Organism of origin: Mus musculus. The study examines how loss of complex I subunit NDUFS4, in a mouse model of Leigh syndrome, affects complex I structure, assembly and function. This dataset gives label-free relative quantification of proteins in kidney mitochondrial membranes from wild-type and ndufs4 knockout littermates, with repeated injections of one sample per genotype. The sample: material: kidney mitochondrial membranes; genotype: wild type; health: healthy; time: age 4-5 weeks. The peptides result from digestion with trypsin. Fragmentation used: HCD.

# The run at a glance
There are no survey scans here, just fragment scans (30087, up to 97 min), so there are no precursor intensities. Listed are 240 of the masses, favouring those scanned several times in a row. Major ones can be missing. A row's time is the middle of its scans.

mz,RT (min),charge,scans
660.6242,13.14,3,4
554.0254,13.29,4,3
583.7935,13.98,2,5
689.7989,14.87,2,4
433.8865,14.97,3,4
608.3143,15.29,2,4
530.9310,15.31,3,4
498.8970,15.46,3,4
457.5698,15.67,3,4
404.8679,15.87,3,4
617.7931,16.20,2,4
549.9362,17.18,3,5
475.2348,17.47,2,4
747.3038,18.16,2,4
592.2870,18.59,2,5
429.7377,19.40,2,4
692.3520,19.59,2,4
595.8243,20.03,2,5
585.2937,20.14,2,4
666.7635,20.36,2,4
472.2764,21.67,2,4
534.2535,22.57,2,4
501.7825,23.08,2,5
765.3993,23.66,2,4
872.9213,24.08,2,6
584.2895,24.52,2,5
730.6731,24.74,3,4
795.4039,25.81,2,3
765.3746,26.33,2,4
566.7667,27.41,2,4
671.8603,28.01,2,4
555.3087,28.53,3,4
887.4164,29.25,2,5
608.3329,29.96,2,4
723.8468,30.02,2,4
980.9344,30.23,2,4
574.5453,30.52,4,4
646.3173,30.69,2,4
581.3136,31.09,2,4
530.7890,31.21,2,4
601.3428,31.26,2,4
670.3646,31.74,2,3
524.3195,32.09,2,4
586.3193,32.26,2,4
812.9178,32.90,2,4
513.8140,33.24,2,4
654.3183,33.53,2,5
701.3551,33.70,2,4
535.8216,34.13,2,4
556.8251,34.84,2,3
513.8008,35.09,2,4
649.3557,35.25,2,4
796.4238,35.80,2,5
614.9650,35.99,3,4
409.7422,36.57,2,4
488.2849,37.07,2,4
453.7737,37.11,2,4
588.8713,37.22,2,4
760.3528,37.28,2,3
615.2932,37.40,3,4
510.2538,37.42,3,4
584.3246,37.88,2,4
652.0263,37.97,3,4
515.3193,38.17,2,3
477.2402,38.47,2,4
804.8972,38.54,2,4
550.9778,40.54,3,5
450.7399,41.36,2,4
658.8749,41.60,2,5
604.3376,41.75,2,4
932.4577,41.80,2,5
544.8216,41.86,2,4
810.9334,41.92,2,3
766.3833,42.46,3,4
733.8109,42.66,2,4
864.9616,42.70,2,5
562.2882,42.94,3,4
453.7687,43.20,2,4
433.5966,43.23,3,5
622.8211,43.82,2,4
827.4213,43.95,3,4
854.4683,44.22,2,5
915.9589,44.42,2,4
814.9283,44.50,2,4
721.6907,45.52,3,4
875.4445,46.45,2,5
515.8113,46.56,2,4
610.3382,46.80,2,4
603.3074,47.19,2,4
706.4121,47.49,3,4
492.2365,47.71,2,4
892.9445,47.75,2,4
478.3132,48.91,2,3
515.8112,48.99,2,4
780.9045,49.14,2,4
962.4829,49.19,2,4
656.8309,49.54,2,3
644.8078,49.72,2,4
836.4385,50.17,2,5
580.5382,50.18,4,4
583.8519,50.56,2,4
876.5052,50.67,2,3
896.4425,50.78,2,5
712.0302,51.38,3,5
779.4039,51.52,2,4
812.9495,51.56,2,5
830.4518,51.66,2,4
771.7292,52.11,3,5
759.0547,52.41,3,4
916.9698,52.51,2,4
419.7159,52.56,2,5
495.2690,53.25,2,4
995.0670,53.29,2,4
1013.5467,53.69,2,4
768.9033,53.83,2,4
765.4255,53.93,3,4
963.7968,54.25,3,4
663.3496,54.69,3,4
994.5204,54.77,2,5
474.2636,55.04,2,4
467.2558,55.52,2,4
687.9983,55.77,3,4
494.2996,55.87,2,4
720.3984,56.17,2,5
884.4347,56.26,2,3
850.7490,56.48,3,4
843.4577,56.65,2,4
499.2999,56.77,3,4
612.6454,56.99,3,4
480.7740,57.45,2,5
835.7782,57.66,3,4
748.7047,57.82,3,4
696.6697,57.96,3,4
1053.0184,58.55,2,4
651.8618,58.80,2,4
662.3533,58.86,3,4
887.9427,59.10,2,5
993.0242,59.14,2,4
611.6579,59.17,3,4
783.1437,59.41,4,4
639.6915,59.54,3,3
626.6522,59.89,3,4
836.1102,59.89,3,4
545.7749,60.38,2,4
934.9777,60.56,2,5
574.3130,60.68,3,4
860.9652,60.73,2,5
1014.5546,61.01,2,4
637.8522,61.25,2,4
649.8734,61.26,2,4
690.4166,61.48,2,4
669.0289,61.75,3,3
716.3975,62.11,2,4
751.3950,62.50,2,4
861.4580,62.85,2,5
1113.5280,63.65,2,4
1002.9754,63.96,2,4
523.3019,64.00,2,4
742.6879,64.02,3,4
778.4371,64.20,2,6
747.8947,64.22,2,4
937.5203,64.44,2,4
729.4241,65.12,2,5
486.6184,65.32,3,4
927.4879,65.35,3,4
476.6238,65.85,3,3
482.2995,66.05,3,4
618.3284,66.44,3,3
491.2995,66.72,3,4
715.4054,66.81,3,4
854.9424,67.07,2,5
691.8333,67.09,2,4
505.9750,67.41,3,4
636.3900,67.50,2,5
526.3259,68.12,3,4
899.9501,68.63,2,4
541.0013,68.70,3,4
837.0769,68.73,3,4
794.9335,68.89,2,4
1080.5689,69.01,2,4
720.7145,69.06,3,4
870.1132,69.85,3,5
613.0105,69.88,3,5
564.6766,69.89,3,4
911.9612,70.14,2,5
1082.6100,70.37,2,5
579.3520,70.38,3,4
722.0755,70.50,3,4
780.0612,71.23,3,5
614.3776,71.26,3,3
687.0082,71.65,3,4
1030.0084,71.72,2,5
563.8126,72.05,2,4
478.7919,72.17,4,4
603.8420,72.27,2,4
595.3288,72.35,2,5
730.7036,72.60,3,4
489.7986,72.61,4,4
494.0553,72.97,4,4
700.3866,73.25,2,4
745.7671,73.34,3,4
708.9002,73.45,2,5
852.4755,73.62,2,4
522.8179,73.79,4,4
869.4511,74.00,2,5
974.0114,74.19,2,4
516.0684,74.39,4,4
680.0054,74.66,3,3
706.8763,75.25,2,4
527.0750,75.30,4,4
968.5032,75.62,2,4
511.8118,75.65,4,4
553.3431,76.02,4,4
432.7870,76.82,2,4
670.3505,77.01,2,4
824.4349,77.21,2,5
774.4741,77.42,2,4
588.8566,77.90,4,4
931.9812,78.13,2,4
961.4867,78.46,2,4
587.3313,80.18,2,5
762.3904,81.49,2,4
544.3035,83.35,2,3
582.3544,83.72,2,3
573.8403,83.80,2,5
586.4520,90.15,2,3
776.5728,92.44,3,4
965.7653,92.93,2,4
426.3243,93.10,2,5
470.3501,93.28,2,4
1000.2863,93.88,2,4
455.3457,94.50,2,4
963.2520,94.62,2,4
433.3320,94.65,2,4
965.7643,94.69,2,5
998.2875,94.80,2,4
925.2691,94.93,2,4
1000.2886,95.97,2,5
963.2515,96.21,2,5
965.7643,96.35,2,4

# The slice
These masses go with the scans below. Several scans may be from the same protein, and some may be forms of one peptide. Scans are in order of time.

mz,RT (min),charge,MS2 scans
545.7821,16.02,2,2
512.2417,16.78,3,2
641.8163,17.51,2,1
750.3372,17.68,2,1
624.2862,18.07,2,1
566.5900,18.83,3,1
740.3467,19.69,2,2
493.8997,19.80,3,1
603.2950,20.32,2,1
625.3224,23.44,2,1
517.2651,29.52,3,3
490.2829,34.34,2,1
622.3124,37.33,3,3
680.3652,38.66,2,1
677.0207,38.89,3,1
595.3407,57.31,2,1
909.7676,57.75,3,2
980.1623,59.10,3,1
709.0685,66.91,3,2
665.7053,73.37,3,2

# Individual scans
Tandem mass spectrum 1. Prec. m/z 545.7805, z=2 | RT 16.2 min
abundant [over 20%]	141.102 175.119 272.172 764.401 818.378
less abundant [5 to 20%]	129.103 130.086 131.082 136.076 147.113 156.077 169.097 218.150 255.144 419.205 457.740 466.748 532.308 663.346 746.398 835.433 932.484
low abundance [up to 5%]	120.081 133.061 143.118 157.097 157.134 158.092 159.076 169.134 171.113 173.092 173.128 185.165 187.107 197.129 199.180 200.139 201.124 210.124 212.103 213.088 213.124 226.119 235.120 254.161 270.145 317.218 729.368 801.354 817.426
Assignment: GTPATMSQVAK
Confidence: 0.99
Protein: Cytochrome c1, heme protein, mitochondrial (Cyc1, Q9D0M3)
Ions assigned:
764.401 → y7
129.103 → y1-H2O
835.433 → y8
466.748 → y9^2+
457.740 → y9-H2O^2+
130.086 → y1-NH3
147.113 → y1
218.150 → y2
932.484 → y9
663.346 → y6
532.308 → y5
131.082 → a2
270.145 → int TPA
817.426 → y8-H2O
317.218 → y3
159.076 → b2
201.124 → y2-NH3
200.139 → y2-H2O

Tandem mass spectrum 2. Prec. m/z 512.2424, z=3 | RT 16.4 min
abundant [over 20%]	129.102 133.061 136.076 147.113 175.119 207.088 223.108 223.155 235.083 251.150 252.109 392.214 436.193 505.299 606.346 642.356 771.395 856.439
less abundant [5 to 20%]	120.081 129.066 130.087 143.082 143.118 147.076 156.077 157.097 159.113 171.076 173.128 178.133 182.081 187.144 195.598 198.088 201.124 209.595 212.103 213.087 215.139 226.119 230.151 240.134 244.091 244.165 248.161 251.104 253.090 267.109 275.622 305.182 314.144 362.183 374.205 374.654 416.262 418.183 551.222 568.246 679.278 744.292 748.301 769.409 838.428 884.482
Assignment: HNPSN(+0.98)QSYTLSGTK
Confidence: 0.95
Protein: Glutaryl-CoA dehydrogenase, mitochondrial (Gcdh, Q60759)
Ions assigned:
252.109 → b2
136.076 → Y immonium
129.102 → y1-H2O
392.214 → y4
606.346 → y6
223.108 → int SY-CO
505.299 → y5
147.113 → y1
436.193 → b4
235.083 → b2-NH3
856.439 → y8
305.182 → y3
130.087 → y1-NH3
209.595 → b4-H2O^2+
187.144 → int TL-CO
248.161 → y2
679.278 → b6
418.183 → b4-H2O
769.409 → y7
551.222 → b5
374.205 → y4-H2O
215.139 → int TL
267.109 → b5-H2O^2+
201.124 → int LS
251.104 → int SY
173.128 → int LS-CO
212.103 → int NP
748.301 → b7-H2O
374.654 → b7-H2O^2+
244.091 → int N(+0.98)Q
838.428 → y8-H2O
230.151 → y2-H2O

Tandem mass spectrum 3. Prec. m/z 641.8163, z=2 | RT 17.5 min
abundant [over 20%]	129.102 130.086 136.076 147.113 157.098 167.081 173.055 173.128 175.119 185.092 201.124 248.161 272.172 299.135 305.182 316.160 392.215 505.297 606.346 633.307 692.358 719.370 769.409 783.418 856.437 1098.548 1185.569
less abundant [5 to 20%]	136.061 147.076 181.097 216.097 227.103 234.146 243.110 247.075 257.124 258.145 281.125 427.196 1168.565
Compared with scan 2, this peptide measures about 252.09 Da lighter. The peaks in common include that scan's y1, y2, y3, y4, y5, y6, y7 and y8. Moved by the same mass: scan 2's b5 to 299.135 (b3 here), b6 to 427.196 (b4 here).
Assignment: PSNQSYTLSGTK
Confidence: 0.99
Protein: Glutaryl-CoA dehydrogenase, mitochondrial (Gcdh, Q60759)
Ions assigned:
129.102 → y1-H2O
856.437 → y8
157.098 → a2
392.215 → y4
185.092 → b2
147.113 → y1
130.086 → y1-NH3
136.076 → Y immonium
1185.569 → y11
606.346 → y6
305.182 → y3
769.409 → y7
201.124 → int LS
1098.548 → y10
633.307 → prec-NH3^2+
173.128 → int LS-CO
299.135 → b3
505.297 → y5
248.161 → y2
167.081 → b2-H2O
281.125 → b3-H2O
427.196 → b4
243.110 → int NQ
216.097 → int QS
258.145 → int LSG

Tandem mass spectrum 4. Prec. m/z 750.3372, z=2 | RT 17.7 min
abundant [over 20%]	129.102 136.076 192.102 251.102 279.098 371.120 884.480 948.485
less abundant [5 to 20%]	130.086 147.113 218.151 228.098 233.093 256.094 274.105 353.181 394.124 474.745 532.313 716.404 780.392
Relative to scan 1, the neutral mass is about 409.11 Da heavier. Shared peaks include that scan's y1, y2 and y5.
Assignment: YDDGTPATM(+15.99)SQVAK
Confidence: 0.99
Protein: Cytochrome c1, heme protein, mitochondrial (Cyc1, Q9D0M3)
Ions assigned:
136.076 → Y immonium
948.485 → y9
884.480 → y9-CH4SO
129.102 → y1-H2O
279.098 → b2
251.102 → a2
474.745 → y9^2+
394.124 → b3
147.113 → y1
218.151 → y2
780.392 → y7
256.094 → int DGT-H2O
532.313 → y5
274.105 → int DGT
130.086 → y1-NH3

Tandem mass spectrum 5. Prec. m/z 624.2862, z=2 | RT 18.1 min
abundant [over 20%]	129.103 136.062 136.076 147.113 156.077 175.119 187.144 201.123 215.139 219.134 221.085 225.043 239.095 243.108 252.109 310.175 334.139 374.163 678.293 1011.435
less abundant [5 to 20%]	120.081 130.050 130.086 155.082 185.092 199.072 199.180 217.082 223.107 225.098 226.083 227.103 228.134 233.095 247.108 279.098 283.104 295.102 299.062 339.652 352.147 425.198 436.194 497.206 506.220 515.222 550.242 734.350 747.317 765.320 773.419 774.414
Assignment: HNPSNQSYTLS
Confidence: 0.99
Protein: Glutaryl-CoA dehydrogenase, mitochondrial (Gcdh, Q60759)
Ions assigned:
136.076 → Y immonium
252.109 → b2
678.293 → b6
1011.435 → b9-H2O
201.123 → y2-H2O
219.134 → y2
374.163 → b7-H2O^2+
747.317 → b7-H2O
765.320 → b7
339.652 → b6^2+
550.242 → b5
515.222 → b9^2+
436.194 → b4
506.220 → b9-H2O^2+

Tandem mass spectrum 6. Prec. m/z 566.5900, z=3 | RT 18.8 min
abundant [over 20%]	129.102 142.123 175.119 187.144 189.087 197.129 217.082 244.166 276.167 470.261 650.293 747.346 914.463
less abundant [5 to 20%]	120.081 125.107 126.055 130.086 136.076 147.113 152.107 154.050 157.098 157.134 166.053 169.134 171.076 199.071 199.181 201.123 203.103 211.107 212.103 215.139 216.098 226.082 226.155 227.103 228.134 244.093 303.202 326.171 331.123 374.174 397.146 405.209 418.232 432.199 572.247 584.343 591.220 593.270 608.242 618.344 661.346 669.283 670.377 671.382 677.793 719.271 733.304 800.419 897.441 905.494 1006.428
Assignment: LTEPNHGSDPGGMETR
Confidence: 0.99
Protein: Glutaryl-CoA dehydrogenase, mitochondrial (Gcdh, Q60759)
Ions assigned:
747.346 → y7
187.144 → a2
276.167 → y2
197.129 → b2-H2O
650.293 → y6
175.119 → y1
215.139 → b2
608.242 → int PNHGSD
374.174 → y7^2+
1006.428 → y10
572.247 → y11^2+
677.793 → y13^2+
397.146 → int HGSD
593.270 → y5
733.304 → y14-H2O^2+
212.103 → int PGG
669.283 → y13-NH3^2+
326.171 → b3-H2O
405.209 → y3

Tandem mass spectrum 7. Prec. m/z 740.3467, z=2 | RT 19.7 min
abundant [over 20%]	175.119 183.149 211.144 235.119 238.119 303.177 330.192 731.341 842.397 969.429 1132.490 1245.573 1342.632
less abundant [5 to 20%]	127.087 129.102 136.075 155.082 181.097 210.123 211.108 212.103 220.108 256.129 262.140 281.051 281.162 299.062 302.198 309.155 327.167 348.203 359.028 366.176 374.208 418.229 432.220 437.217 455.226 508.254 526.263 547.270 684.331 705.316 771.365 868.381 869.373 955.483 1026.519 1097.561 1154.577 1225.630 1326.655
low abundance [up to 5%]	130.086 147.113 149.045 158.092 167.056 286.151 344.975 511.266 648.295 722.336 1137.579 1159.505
Assignment: HPIYTYGSEEQR
Confidence: 0.99
Protein: Glutaryl-CoA dehydrogenase, mitochondrial (Gcdh, Q60759)
Ions assigned:
330.192 → b3-H2O
235.119 → b2
731.341 → prec-H2O^2+
183.149 → int PI-CO
1132.490 → y9
303.177 → y2
1245.573 → y10
211.144 → int PI
969.429 → y8
175.119 → y1
1342.632 → y11
705.316 → y6
868.381 → y7
374.208 → int PIY
432.220 → y3
348.203 → b3
136.075 → Y immonium
648.295 → y5
1159.505 → b10-H2O
158.092 → y1-NH3
511.266 → b4
286.151 → y2-NH3

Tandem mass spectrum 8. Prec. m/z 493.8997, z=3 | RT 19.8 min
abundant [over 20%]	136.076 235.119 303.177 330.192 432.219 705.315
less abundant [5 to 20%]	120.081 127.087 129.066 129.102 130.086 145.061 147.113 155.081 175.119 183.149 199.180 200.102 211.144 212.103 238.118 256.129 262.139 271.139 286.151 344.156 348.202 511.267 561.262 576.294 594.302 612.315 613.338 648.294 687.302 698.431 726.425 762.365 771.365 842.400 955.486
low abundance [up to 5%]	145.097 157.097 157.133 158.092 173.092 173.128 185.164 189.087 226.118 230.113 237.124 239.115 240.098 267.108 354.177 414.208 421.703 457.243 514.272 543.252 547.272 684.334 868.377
Same neutral mass as scan 7, at another charge and at about the same time. The peaks in common include scan 7's b3, b4, y1, y2, y3, y5, y6 and y7.
Assignment: HPIYTYGSEEQR
Confidence: 0.99
Protein: Glutaryl-CoA dehydrogenase, mitochondrial (Gcdh, Q60759)
Ions assigned:
136.076 → Y immonium
705.315 → y6
235.119 → b2
303.177 → y2
432.219 → y3
330.192 → b3-H2O
175.119 → y1
594.302 → b5-H2O
561.262 → y4
612.315 → b5
648.294 → y5
511.267 → b4
183.149 → int PI-CO
687.302 → y6-H2O
286.151 → y2-NH3
211.144 → int PI
348.202 → b3
145.061 → int GS
344.156 → y6-H2O^2+
543.252 → y4-H2O
414.208 → y3-H2O
868.377 → y7
158.092 → y1-NH3

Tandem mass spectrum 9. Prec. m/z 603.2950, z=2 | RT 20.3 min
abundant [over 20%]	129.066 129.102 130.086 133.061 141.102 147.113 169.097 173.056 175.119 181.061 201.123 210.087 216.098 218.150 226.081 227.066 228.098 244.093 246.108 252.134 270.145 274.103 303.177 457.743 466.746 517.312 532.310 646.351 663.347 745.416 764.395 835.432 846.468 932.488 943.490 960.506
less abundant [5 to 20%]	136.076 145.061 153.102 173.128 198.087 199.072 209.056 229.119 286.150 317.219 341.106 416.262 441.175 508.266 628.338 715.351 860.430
Relative to scan 1, this peptide measures about 115.03 Da heavier. Recurring here: that scan's y2, y3, y5, y6, y7, y8, y9 and y9^2+. Shifted by that mass: scan 1's b2 to 274.103 (b3 here).
Assignment: DGTPATMSQVAK
Confidence: 0.99
Protein: Cytochrome c1, heme protein, mitochondrial (Cyc1, Q9D0M3)
Ions assigned:
764.395 → y7
932.488 → y9
466.746 → y9^2+
129.102 → y1-H2O
835.432 → y8
201.123 → y2-NH3
457.743 → y9-H2O^2+
147.113 → y1
218.150 → y2
270.145 → int TPA
532.310 → y5
274.103 → b3
252.134 → int TPA-H2O
173.056 → b2
663.347 → y6
130.086 → y1-NH3
246.108 → a3
317.219 → y3
145.061 → a2
508.266 → y10-H2O^2+

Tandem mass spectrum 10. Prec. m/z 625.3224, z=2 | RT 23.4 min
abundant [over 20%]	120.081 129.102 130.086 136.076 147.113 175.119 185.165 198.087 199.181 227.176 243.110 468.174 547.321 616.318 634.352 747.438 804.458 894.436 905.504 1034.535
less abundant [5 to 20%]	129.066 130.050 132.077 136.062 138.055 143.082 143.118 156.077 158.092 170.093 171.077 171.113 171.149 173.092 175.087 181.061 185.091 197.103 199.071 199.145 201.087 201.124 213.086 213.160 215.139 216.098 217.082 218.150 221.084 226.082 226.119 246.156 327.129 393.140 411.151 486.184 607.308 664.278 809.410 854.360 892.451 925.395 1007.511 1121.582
Assignment: QSETGISSATLR
Confidence: 0.99
Protein: Acyl-coenzyme A synthetase ACSM1, mitochondrial (Acsm1, Q91VA0)
Ions assigned:
634.352 → y6
175.119 → y1
804.458 → y8
616.318 → prec-H2O^2+
198.087 → b2-H2O
905.504 → y9
547.321 → y5
747.438 → y7
216.098 → b2
199.071 → b2-NH3
486.184 → b5-NH3
327.129 → b3-H2O
158.092 → y1-NH3
1121.582 → y11

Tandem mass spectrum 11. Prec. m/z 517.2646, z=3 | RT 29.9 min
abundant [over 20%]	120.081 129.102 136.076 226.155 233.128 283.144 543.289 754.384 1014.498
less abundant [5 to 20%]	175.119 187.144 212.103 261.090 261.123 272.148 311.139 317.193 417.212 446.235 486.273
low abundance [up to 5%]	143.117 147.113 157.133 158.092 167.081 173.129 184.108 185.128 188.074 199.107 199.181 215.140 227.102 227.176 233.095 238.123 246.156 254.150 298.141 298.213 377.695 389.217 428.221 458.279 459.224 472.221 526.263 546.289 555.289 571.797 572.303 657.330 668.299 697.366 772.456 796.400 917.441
Assignment: YFPKPYPNPEAAR
Confidence: 0.99
Protein: Cytochrome c1, heme protein, mitochondrial (Cyc1, Q9D0M3)
Ions assigned:
136.076 → Y immonium
283.144 → a2
120.081 → F immonium
543.289 → y5
1014.498 → y9
226.155 → int PK
754.384 → y7
233.128 → int PY-CO
317.193 → y3
272.148 → y5^2+
261.123 → int PY
175.119 → y1
212.103 → int PN
446.235 → y4
486.273 → int PKPY
311.139 → b2
697.366 → int PKPYPN
377.695 → y7^2+
657.330 → y6
472.221 → int PYPN
227.102 → int PE
298.141 → int PEA
572.303 → y10^2+ isotope
199.107 → int PE-CO
917.441 → y8
459.224 → y8^2+
389.217 → int KPY
158.092 → y1-NH3
184.108 → int PN-CO
571.797 → y10^2+
526.263 → y5-NH3
796.400 → b6
246.156 → y2
428.221 → y4-H2O

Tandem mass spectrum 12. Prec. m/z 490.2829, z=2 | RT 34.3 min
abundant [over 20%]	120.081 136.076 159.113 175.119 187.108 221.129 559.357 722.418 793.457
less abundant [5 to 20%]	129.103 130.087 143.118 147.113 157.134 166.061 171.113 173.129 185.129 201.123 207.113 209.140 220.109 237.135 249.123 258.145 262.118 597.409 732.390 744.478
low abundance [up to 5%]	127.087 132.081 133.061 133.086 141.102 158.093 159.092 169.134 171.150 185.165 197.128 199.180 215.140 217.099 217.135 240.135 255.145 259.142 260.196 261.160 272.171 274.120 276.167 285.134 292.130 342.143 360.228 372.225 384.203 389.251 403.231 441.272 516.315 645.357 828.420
Assignment: SVAYGLLTR
Confidence: 0.99
Protein: Glutaryl-CoA dehydrogenase, mitochondrial (Gcdh, Q60759)
Ions assigned:
159.113 → a2
793.457 → y7
187.108 → b2
136.076 → Y immonium
559.357 → y5
175.119 → y1
722.418 → y6
258.145 → b3
143.118 → int VA-CO
171.113 → int VA
158.093 → y1-NH3
276.167 → y2
389.251 → y3
215.140 → int LT
372.225 → y3-NH3
197.128 → int LT-H2O
259.142 → y2-NH3
292.130 → int AYG
240.135 → b3-H2O

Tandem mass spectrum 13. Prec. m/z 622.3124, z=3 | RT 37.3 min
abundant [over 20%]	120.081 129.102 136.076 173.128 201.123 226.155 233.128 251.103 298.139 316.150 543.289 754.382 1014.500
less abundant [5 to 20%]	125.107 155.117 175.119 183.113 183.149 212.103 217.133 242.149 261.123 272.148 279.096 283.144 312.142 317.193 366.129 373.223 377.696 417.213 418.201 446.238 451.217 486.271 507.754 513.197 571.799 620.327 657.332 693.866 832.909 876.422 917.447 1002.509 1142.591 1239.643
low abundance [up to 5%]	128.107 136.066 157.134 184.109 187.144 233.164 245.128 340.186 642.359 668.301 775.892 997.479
Compared with scan 11, the neutral mass is about 315.14 Da heavier. Shared peaks include scan 11's y5, y5^2+, y6, y7, y7^2+, y8, y9 and y10^2+.
Assignment: LSDYFPKPYPNPEAAR
Confidence: 0.99
Protein: Cytochrome c1, heme protein, mitochondrial (Cyc1, Q9D0M3)
Ions assigned:
226.155 → int PK
1014.500 → y9
136.076 → Y immonium
543.289 → y5
754.382 → y7
173.128 → a2
120.081 → F immonium
251.103 → int DY-CO
298.139 → b3-H2O
201.123 → b2
233.128 → int PY-CO
316.150 → b3
1239.643 → y11
317.193 → y3
366.129 → int SDY
620.327 → y11^2+
175.119 → y1
212.103 → int PN
272.148 → y5^2+
261.123 → int PY
417.213 → b7-H2O^2+
571.799 → y10^2+
279.096 → int DY
373.223 → int FPK
486.271 → int PKPY
183.113 → b2-H2O
377.696 → y7^2+
917.447 → y8
217.133 → int FP-CO
876.422 → y15^2+
657.332 → y6
693.866 → y12^2+
513.197 → int SDYF
832.909 → y14^2+
446.238 → y4
507.754 → y9^2+
1142.591 → y10
245.128 → int FP
997.479 → y9-NH3
184.109 → int PN-CO

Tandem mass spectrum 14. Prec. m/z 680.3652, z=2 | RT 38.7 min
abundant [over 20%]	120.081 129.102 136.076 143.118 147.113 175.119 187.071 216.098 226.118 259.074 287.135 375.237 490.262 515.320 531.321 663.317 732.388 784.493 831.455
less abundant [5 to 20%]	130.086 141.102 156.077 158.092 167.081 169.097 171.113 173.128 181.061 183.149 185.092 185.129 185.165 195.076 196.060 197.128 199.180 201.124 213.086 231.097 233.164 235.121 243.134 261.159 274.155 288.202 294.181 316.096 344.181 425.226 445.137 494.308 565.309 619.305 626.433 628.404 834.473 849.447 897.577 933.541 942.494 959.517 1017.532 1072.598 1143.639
Assignment: EM(+15.99)GELGVLGPTIK
Confidence: 0.85
Protein: Glutaryl-CoA dehydrogenase, mitochondrial (Gcdh, Q60759)
Ions assigned:
129.102 → y1-H2O
147.113 → y1
784.493 → y8
259.074 → b2-H2O
515.320 → y5
130.086 → y1-NH3
213.086 → b2-CH4SO
316.096 → b3-H2O
628.404 → y6
897.577 → y9
445.137 → b4-H2O

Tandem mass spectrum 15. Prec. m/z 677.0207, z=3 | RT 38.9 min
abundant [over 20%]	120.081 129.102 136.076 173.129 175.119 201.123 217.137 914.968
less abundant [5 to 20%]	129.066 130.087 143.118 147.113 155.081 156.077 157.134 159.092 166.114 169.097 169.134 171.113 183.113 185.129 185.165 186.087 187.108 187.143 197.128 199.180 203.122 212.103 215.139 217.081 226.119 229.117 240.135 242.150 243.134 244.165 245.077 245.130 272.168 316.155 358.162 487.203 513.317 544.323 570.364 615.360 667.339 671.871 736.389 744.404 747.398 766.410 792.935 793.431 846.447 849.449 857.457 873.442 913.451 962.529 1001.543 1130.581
Assignment: SLDELEVIEKEEAGSRPK
Confidence: 0.99
Protein: Sodium-dependent neutral amino acid transporter B(0)AT1 (Slc6a19, Q9D687)
Ions assigned:
173.129 → a2
129.102 → y1-H2O
201.123 → b2
914.968 → y16^2+
147.113 → y1
736.389 → y13^2+
873.442 → y8
487.203 → int DELE
615.360 → y6
244.165 → y2
358.162 → int LDE
793.431 → y14^2+ isotope
316.155 → b3
130.087 → y1-NH3
792.935 → y14^2+
671.871 → y12^2+
544.323 → y5
857.457 → y15^2+
1130.581 → y10
1001.543 → y9
744.404 → y7
183.113 → b2-H2O

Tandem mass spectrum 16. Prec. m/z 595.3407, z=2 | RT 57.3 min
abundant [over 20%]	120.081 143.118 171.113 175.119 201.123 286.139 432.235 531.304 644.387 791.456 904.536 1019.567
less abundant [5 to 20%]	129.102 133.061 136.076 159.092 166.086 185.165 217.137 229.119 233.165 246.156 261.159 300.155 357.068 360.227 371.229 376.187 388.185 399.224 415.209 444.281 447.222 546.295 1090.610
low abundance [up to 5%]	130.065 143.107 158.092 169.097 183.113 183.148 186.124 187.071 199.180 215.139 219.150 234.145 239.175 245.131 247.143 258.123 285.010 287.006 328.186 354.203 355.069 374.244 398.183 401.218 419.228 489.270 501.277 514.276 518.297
Assignment: VADLFIVWAR
Confidence: 0.99
Protein: Glutaryl-CoA dehydrogenase, mitochondrial (Gcdh, Q60759)
Ions assigned:
286.139 → b3
791.456 → y6
644.387 → y5
531.304 → y4
143.118 → a2
1019.567 → y8
171.113 → b2
175.119 → y1
120.081 → F immonium
201.123 → int DL-CO
432.235 → y3
904.536 → y7
233.165 → int LF-CO
415.209 → y3-NH3
371.229 → a4
261.159 → int LF
300.155 → int ADL
376.187 → int DLF
246.156 → y2
1090.610 → y9
159.092 → W immonium
229.119 → int DL
447.222 → int ADLF
360.227 → int FIV
546.295 → b5
399.224 → b4
489.270 → int DLFI
518.297 → a5
514.276 → y4-NH3
258.123 → int WA
158.092 → y1-NH3
374.244 → int LFI
501.277 → y8-H2O^2+
187.071 → int AD

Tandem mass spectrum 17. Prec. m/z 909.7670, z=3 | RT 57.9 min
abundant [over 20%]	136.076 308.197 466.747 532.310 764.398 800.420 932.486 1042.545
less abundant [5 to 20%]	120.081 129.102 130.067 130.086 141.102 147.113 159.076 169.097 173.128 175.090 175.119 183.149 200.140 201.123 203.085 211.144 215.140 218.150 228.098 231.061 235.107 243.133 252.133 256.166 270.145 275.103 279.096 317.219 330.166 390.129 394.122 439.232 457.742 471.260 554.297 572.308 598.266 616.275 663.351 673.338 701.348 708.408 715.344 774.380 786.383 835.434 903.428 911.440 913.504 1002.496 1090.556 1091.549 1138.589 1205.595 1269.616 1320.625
Relative to scan 9, the neutral mass is about 1521.70 Da heavier. The peaks in common include scan 9's y2, y3, y5, y6, y7, y8, y9 and y9^2+.
Assignment: MAPPIYTEVLEYDDGTPATMSQVAK
Confidence: 0.99
Protein: Cytochrome c1, heme protein, mitochondrial (Cyc1, Q9D0M3)
Ions assigned:
932.486 → y9
136.076 → Y immonium
466.747 → y9^2+
308.197 → int PPI
764.398 → y7
532.310 → y5
218.150 → y2
129.102 → y1-H2O
835.434 → y8
169.097 → int AP
147.113 → y1
457.742 → y9-H2O^2+
141.102 → int AP-CO
701.348 → int PPIYTE
471.260 → int PPIY
243.133 → int LE
175.090 → a2
270.145 → int TPA
663.351 → y6
673.338 → b6
130.086 → y1-NH3
1002.496 → b9
252.133 → int TPA-H2O
572.308 → int PPIYT
317.219 → y3
203.085 → b2
394.122 → int YDD
183.149 → int PI-CO
616.275 → int PATMSQ
1090.556 → y11
279.096 → int YD
201.123 → y2-NH3
211.144 → int PI
159.076 → int GT
215.140 → int LE-CO
903.428 → b8
774.380 → b7
200.140 → y2-H2O
330.166 → int TEV
231.061 → int DD

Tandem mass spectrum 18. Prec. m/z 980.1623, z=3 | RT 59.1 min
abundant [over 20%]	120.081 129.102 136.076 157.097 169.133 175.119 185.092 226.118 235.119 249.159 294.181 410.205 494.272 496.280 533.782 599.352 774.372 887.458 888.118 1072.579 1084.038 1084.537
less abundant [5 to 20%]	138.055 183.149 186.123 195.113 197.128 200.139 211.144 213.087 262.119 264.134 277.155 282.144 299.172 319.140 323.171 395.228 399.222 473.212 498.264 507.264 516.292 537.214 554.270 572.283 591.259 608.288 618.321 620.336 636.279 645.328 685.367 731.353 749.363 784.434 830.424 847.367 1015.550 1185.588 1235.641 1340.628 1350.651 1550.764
Assignment: IYPPVTTPFTATAEVDYGKLEENLNR
Confidence: 0.90
Protein: 4-hydroxy-2-oxoglutarate aldolase, mitochondrial (Hoga1, Q9DCU9)
Ions assigned:
888.118 → y24^3+
136.076 → Y immonium
1084.537 → y19^2+ isotope
249.159 → a2
887.458 → y7
175.119 → y1
294.181 → int PPV
774.372 → y6
120.081 → F immonium
1072.579 → y9
1084.038 → y19^2+
496.280 → int PPVTT
277.155 → b2
645.328 → y5
516.292 → y4
618.321 → y10^2+
1350.651 → y11
1235.641 → y10
323.171 → y5^2+
395.228 → int PPVT
399.222 → int PVTT
1015.550 → y8

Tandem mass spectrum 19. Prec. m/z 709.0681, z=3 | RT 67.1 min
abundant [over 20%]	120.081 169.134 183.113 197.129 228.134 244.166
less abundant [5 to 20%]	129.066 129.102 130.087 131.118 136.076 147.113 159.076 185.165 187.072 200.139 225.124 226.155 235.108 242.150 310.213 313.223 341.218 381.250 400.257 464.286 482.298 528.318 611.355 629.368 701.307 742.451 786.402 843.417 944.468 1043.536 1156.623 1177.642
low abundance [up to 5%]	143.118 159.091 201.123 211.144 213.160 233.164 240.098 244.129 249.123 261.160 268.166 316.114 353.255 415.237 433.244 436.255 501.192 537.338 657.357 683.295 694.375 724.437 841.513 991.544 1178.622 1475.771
Assignment: GAVIPVLATFIVTGEEQGVPK
Confidence: 0.99
Protein: Methylmalonyl-CoA mutase, mitochondrial (Mmut, P16332)
Ions assigned:
228.134 → b3
244.166 → y2
183.113 → int VT-H2O
197.129 → int PV
120.081 → F immonium
169.134 → int PV-CO
310.213 → int VIP
944.468 → y9
129.102 → y1-H2O
843.417 → y8
147.113 → y1
226.155 → y2-H2O
381.250 → int AVIP
313.223 → a4
629.368 → int PVLATF
341.218 → b4
1043.536 → y10
185.165 → int VI-CO
482.298 → int PVLAT
130.087 → y1-NH3
528.318 → y5
187.072 → int GE
200.139 → a3
129.066 → b2
786.402 → y7
400.257 → y4
159.076 → int TG
1156.623 → y11
657.357 → y6
316.114 → int GEE
201.123 → int VT
249.123 → int TF
433.244 → int LATF
537.338 → b6
1475.771 → y14
233.164 → int FI-CO
211.144 → int IP
213.160 → int VI
261.160 → int FI

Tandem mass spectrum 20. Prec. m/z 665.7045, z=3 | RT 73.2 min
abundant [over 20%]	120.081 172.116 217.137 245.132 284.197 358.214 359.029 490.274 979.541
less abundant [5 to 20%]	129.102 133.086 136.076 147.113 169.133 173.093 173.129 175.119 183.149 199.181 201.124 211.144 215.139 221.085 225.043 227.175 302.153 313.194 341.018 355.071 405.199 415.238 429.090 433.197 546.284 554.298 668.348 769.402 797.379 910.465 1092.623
Assignment: MLLMMGLLLPLTYAMKR
Confidence: 0.90
Protein: Cytochrome c1, heme protein, mitochondrial (Cyc1, Q9D0M3)
Ions assigned:
217.137 → a2
979.541 → y8
245.132 → b2
284.197 → int GLL
358.214 → b3
490.274 → y8^2+
175.119 → y1
1092.623 → y9
302.153 → int MGL
199.181 → int LL-CO
136.076 → Y immonium
769.402 → y6
183.149 → int LP-CO
415.238 → int MGLL
215.139 → int LT
211.144 → int LP
227.175 → int LL
433.197 → int LMMG

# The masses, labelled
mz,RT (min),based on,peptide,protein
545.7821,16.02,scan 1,GTPATMSQVAK,Cyc1
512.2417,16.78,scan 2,HNPSN(+0.98)QSYTLSGTK,Gcdh
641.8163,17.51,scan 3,PSNQSYTLSGTK,Gcdh
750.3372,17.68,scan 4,YDDGTPATM(+15.99)SQVAK,Cyc1
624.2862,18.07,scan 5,HNPSNQSYTLS,Gcdh
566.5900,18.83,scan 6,LTEPNHGSDPGGMETR,Gcdh
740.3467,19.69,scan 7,HPIYTYGSEEQR,Gcdh
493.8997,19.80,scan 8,HPIYTYGSEEQR,Gcdh
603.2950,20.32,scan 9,DGTPATMSQVAK,Cyc1
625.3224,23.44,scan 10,QSETGISSATLR,Acsm1
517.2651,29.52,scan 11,YFPKPYPNPEAAR,Cyc1
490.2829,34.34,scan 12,SVAYGLLTR,Gcdh
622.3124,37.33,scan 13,LSDYFPKPYPNPEAAR,Cyc1
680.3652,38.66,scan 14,EM(+15.99)GELGVLGPTIK,Gcdh
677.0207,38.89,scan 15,SLDELEVIEKEEAGSRPK,Slc6a19
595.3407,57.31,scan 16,VADLFIVWAR,Gcdh
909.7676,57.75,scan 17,MAPPIYTEVLEYDDGTPATMSQVAK,Cyc1
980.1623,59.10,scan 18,IYPPVTTPFTATAEVDYGKLEENLNR,Hoga1
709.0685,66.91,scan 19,GAVIPVLATFIVTGEEQGVPK,Mmut
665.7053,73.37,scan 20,MLLMMGLLLPLTYAMKR,Cyc1

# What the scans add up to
- Scans 1, 4, 9, 11, 13, 17 and 20: 7 peptides of Cytochrome c1, heme protein, mitochondrial (Cyc1, Q9D0M3). These scans cover residues 171-186, 244-268 and 292-308 of its 325 residues.
- Scans 2, 3, 5, 6, 7, 8, 12, 14 and 16: 8 peptides of Glutaryl-CoA dehydrogenase, mitochondrial (Gcdh, Q60759). These scans cover residues 99-111, 120-128, 150-161, 179-194, 197-210 and 218-227 of its 438 residues.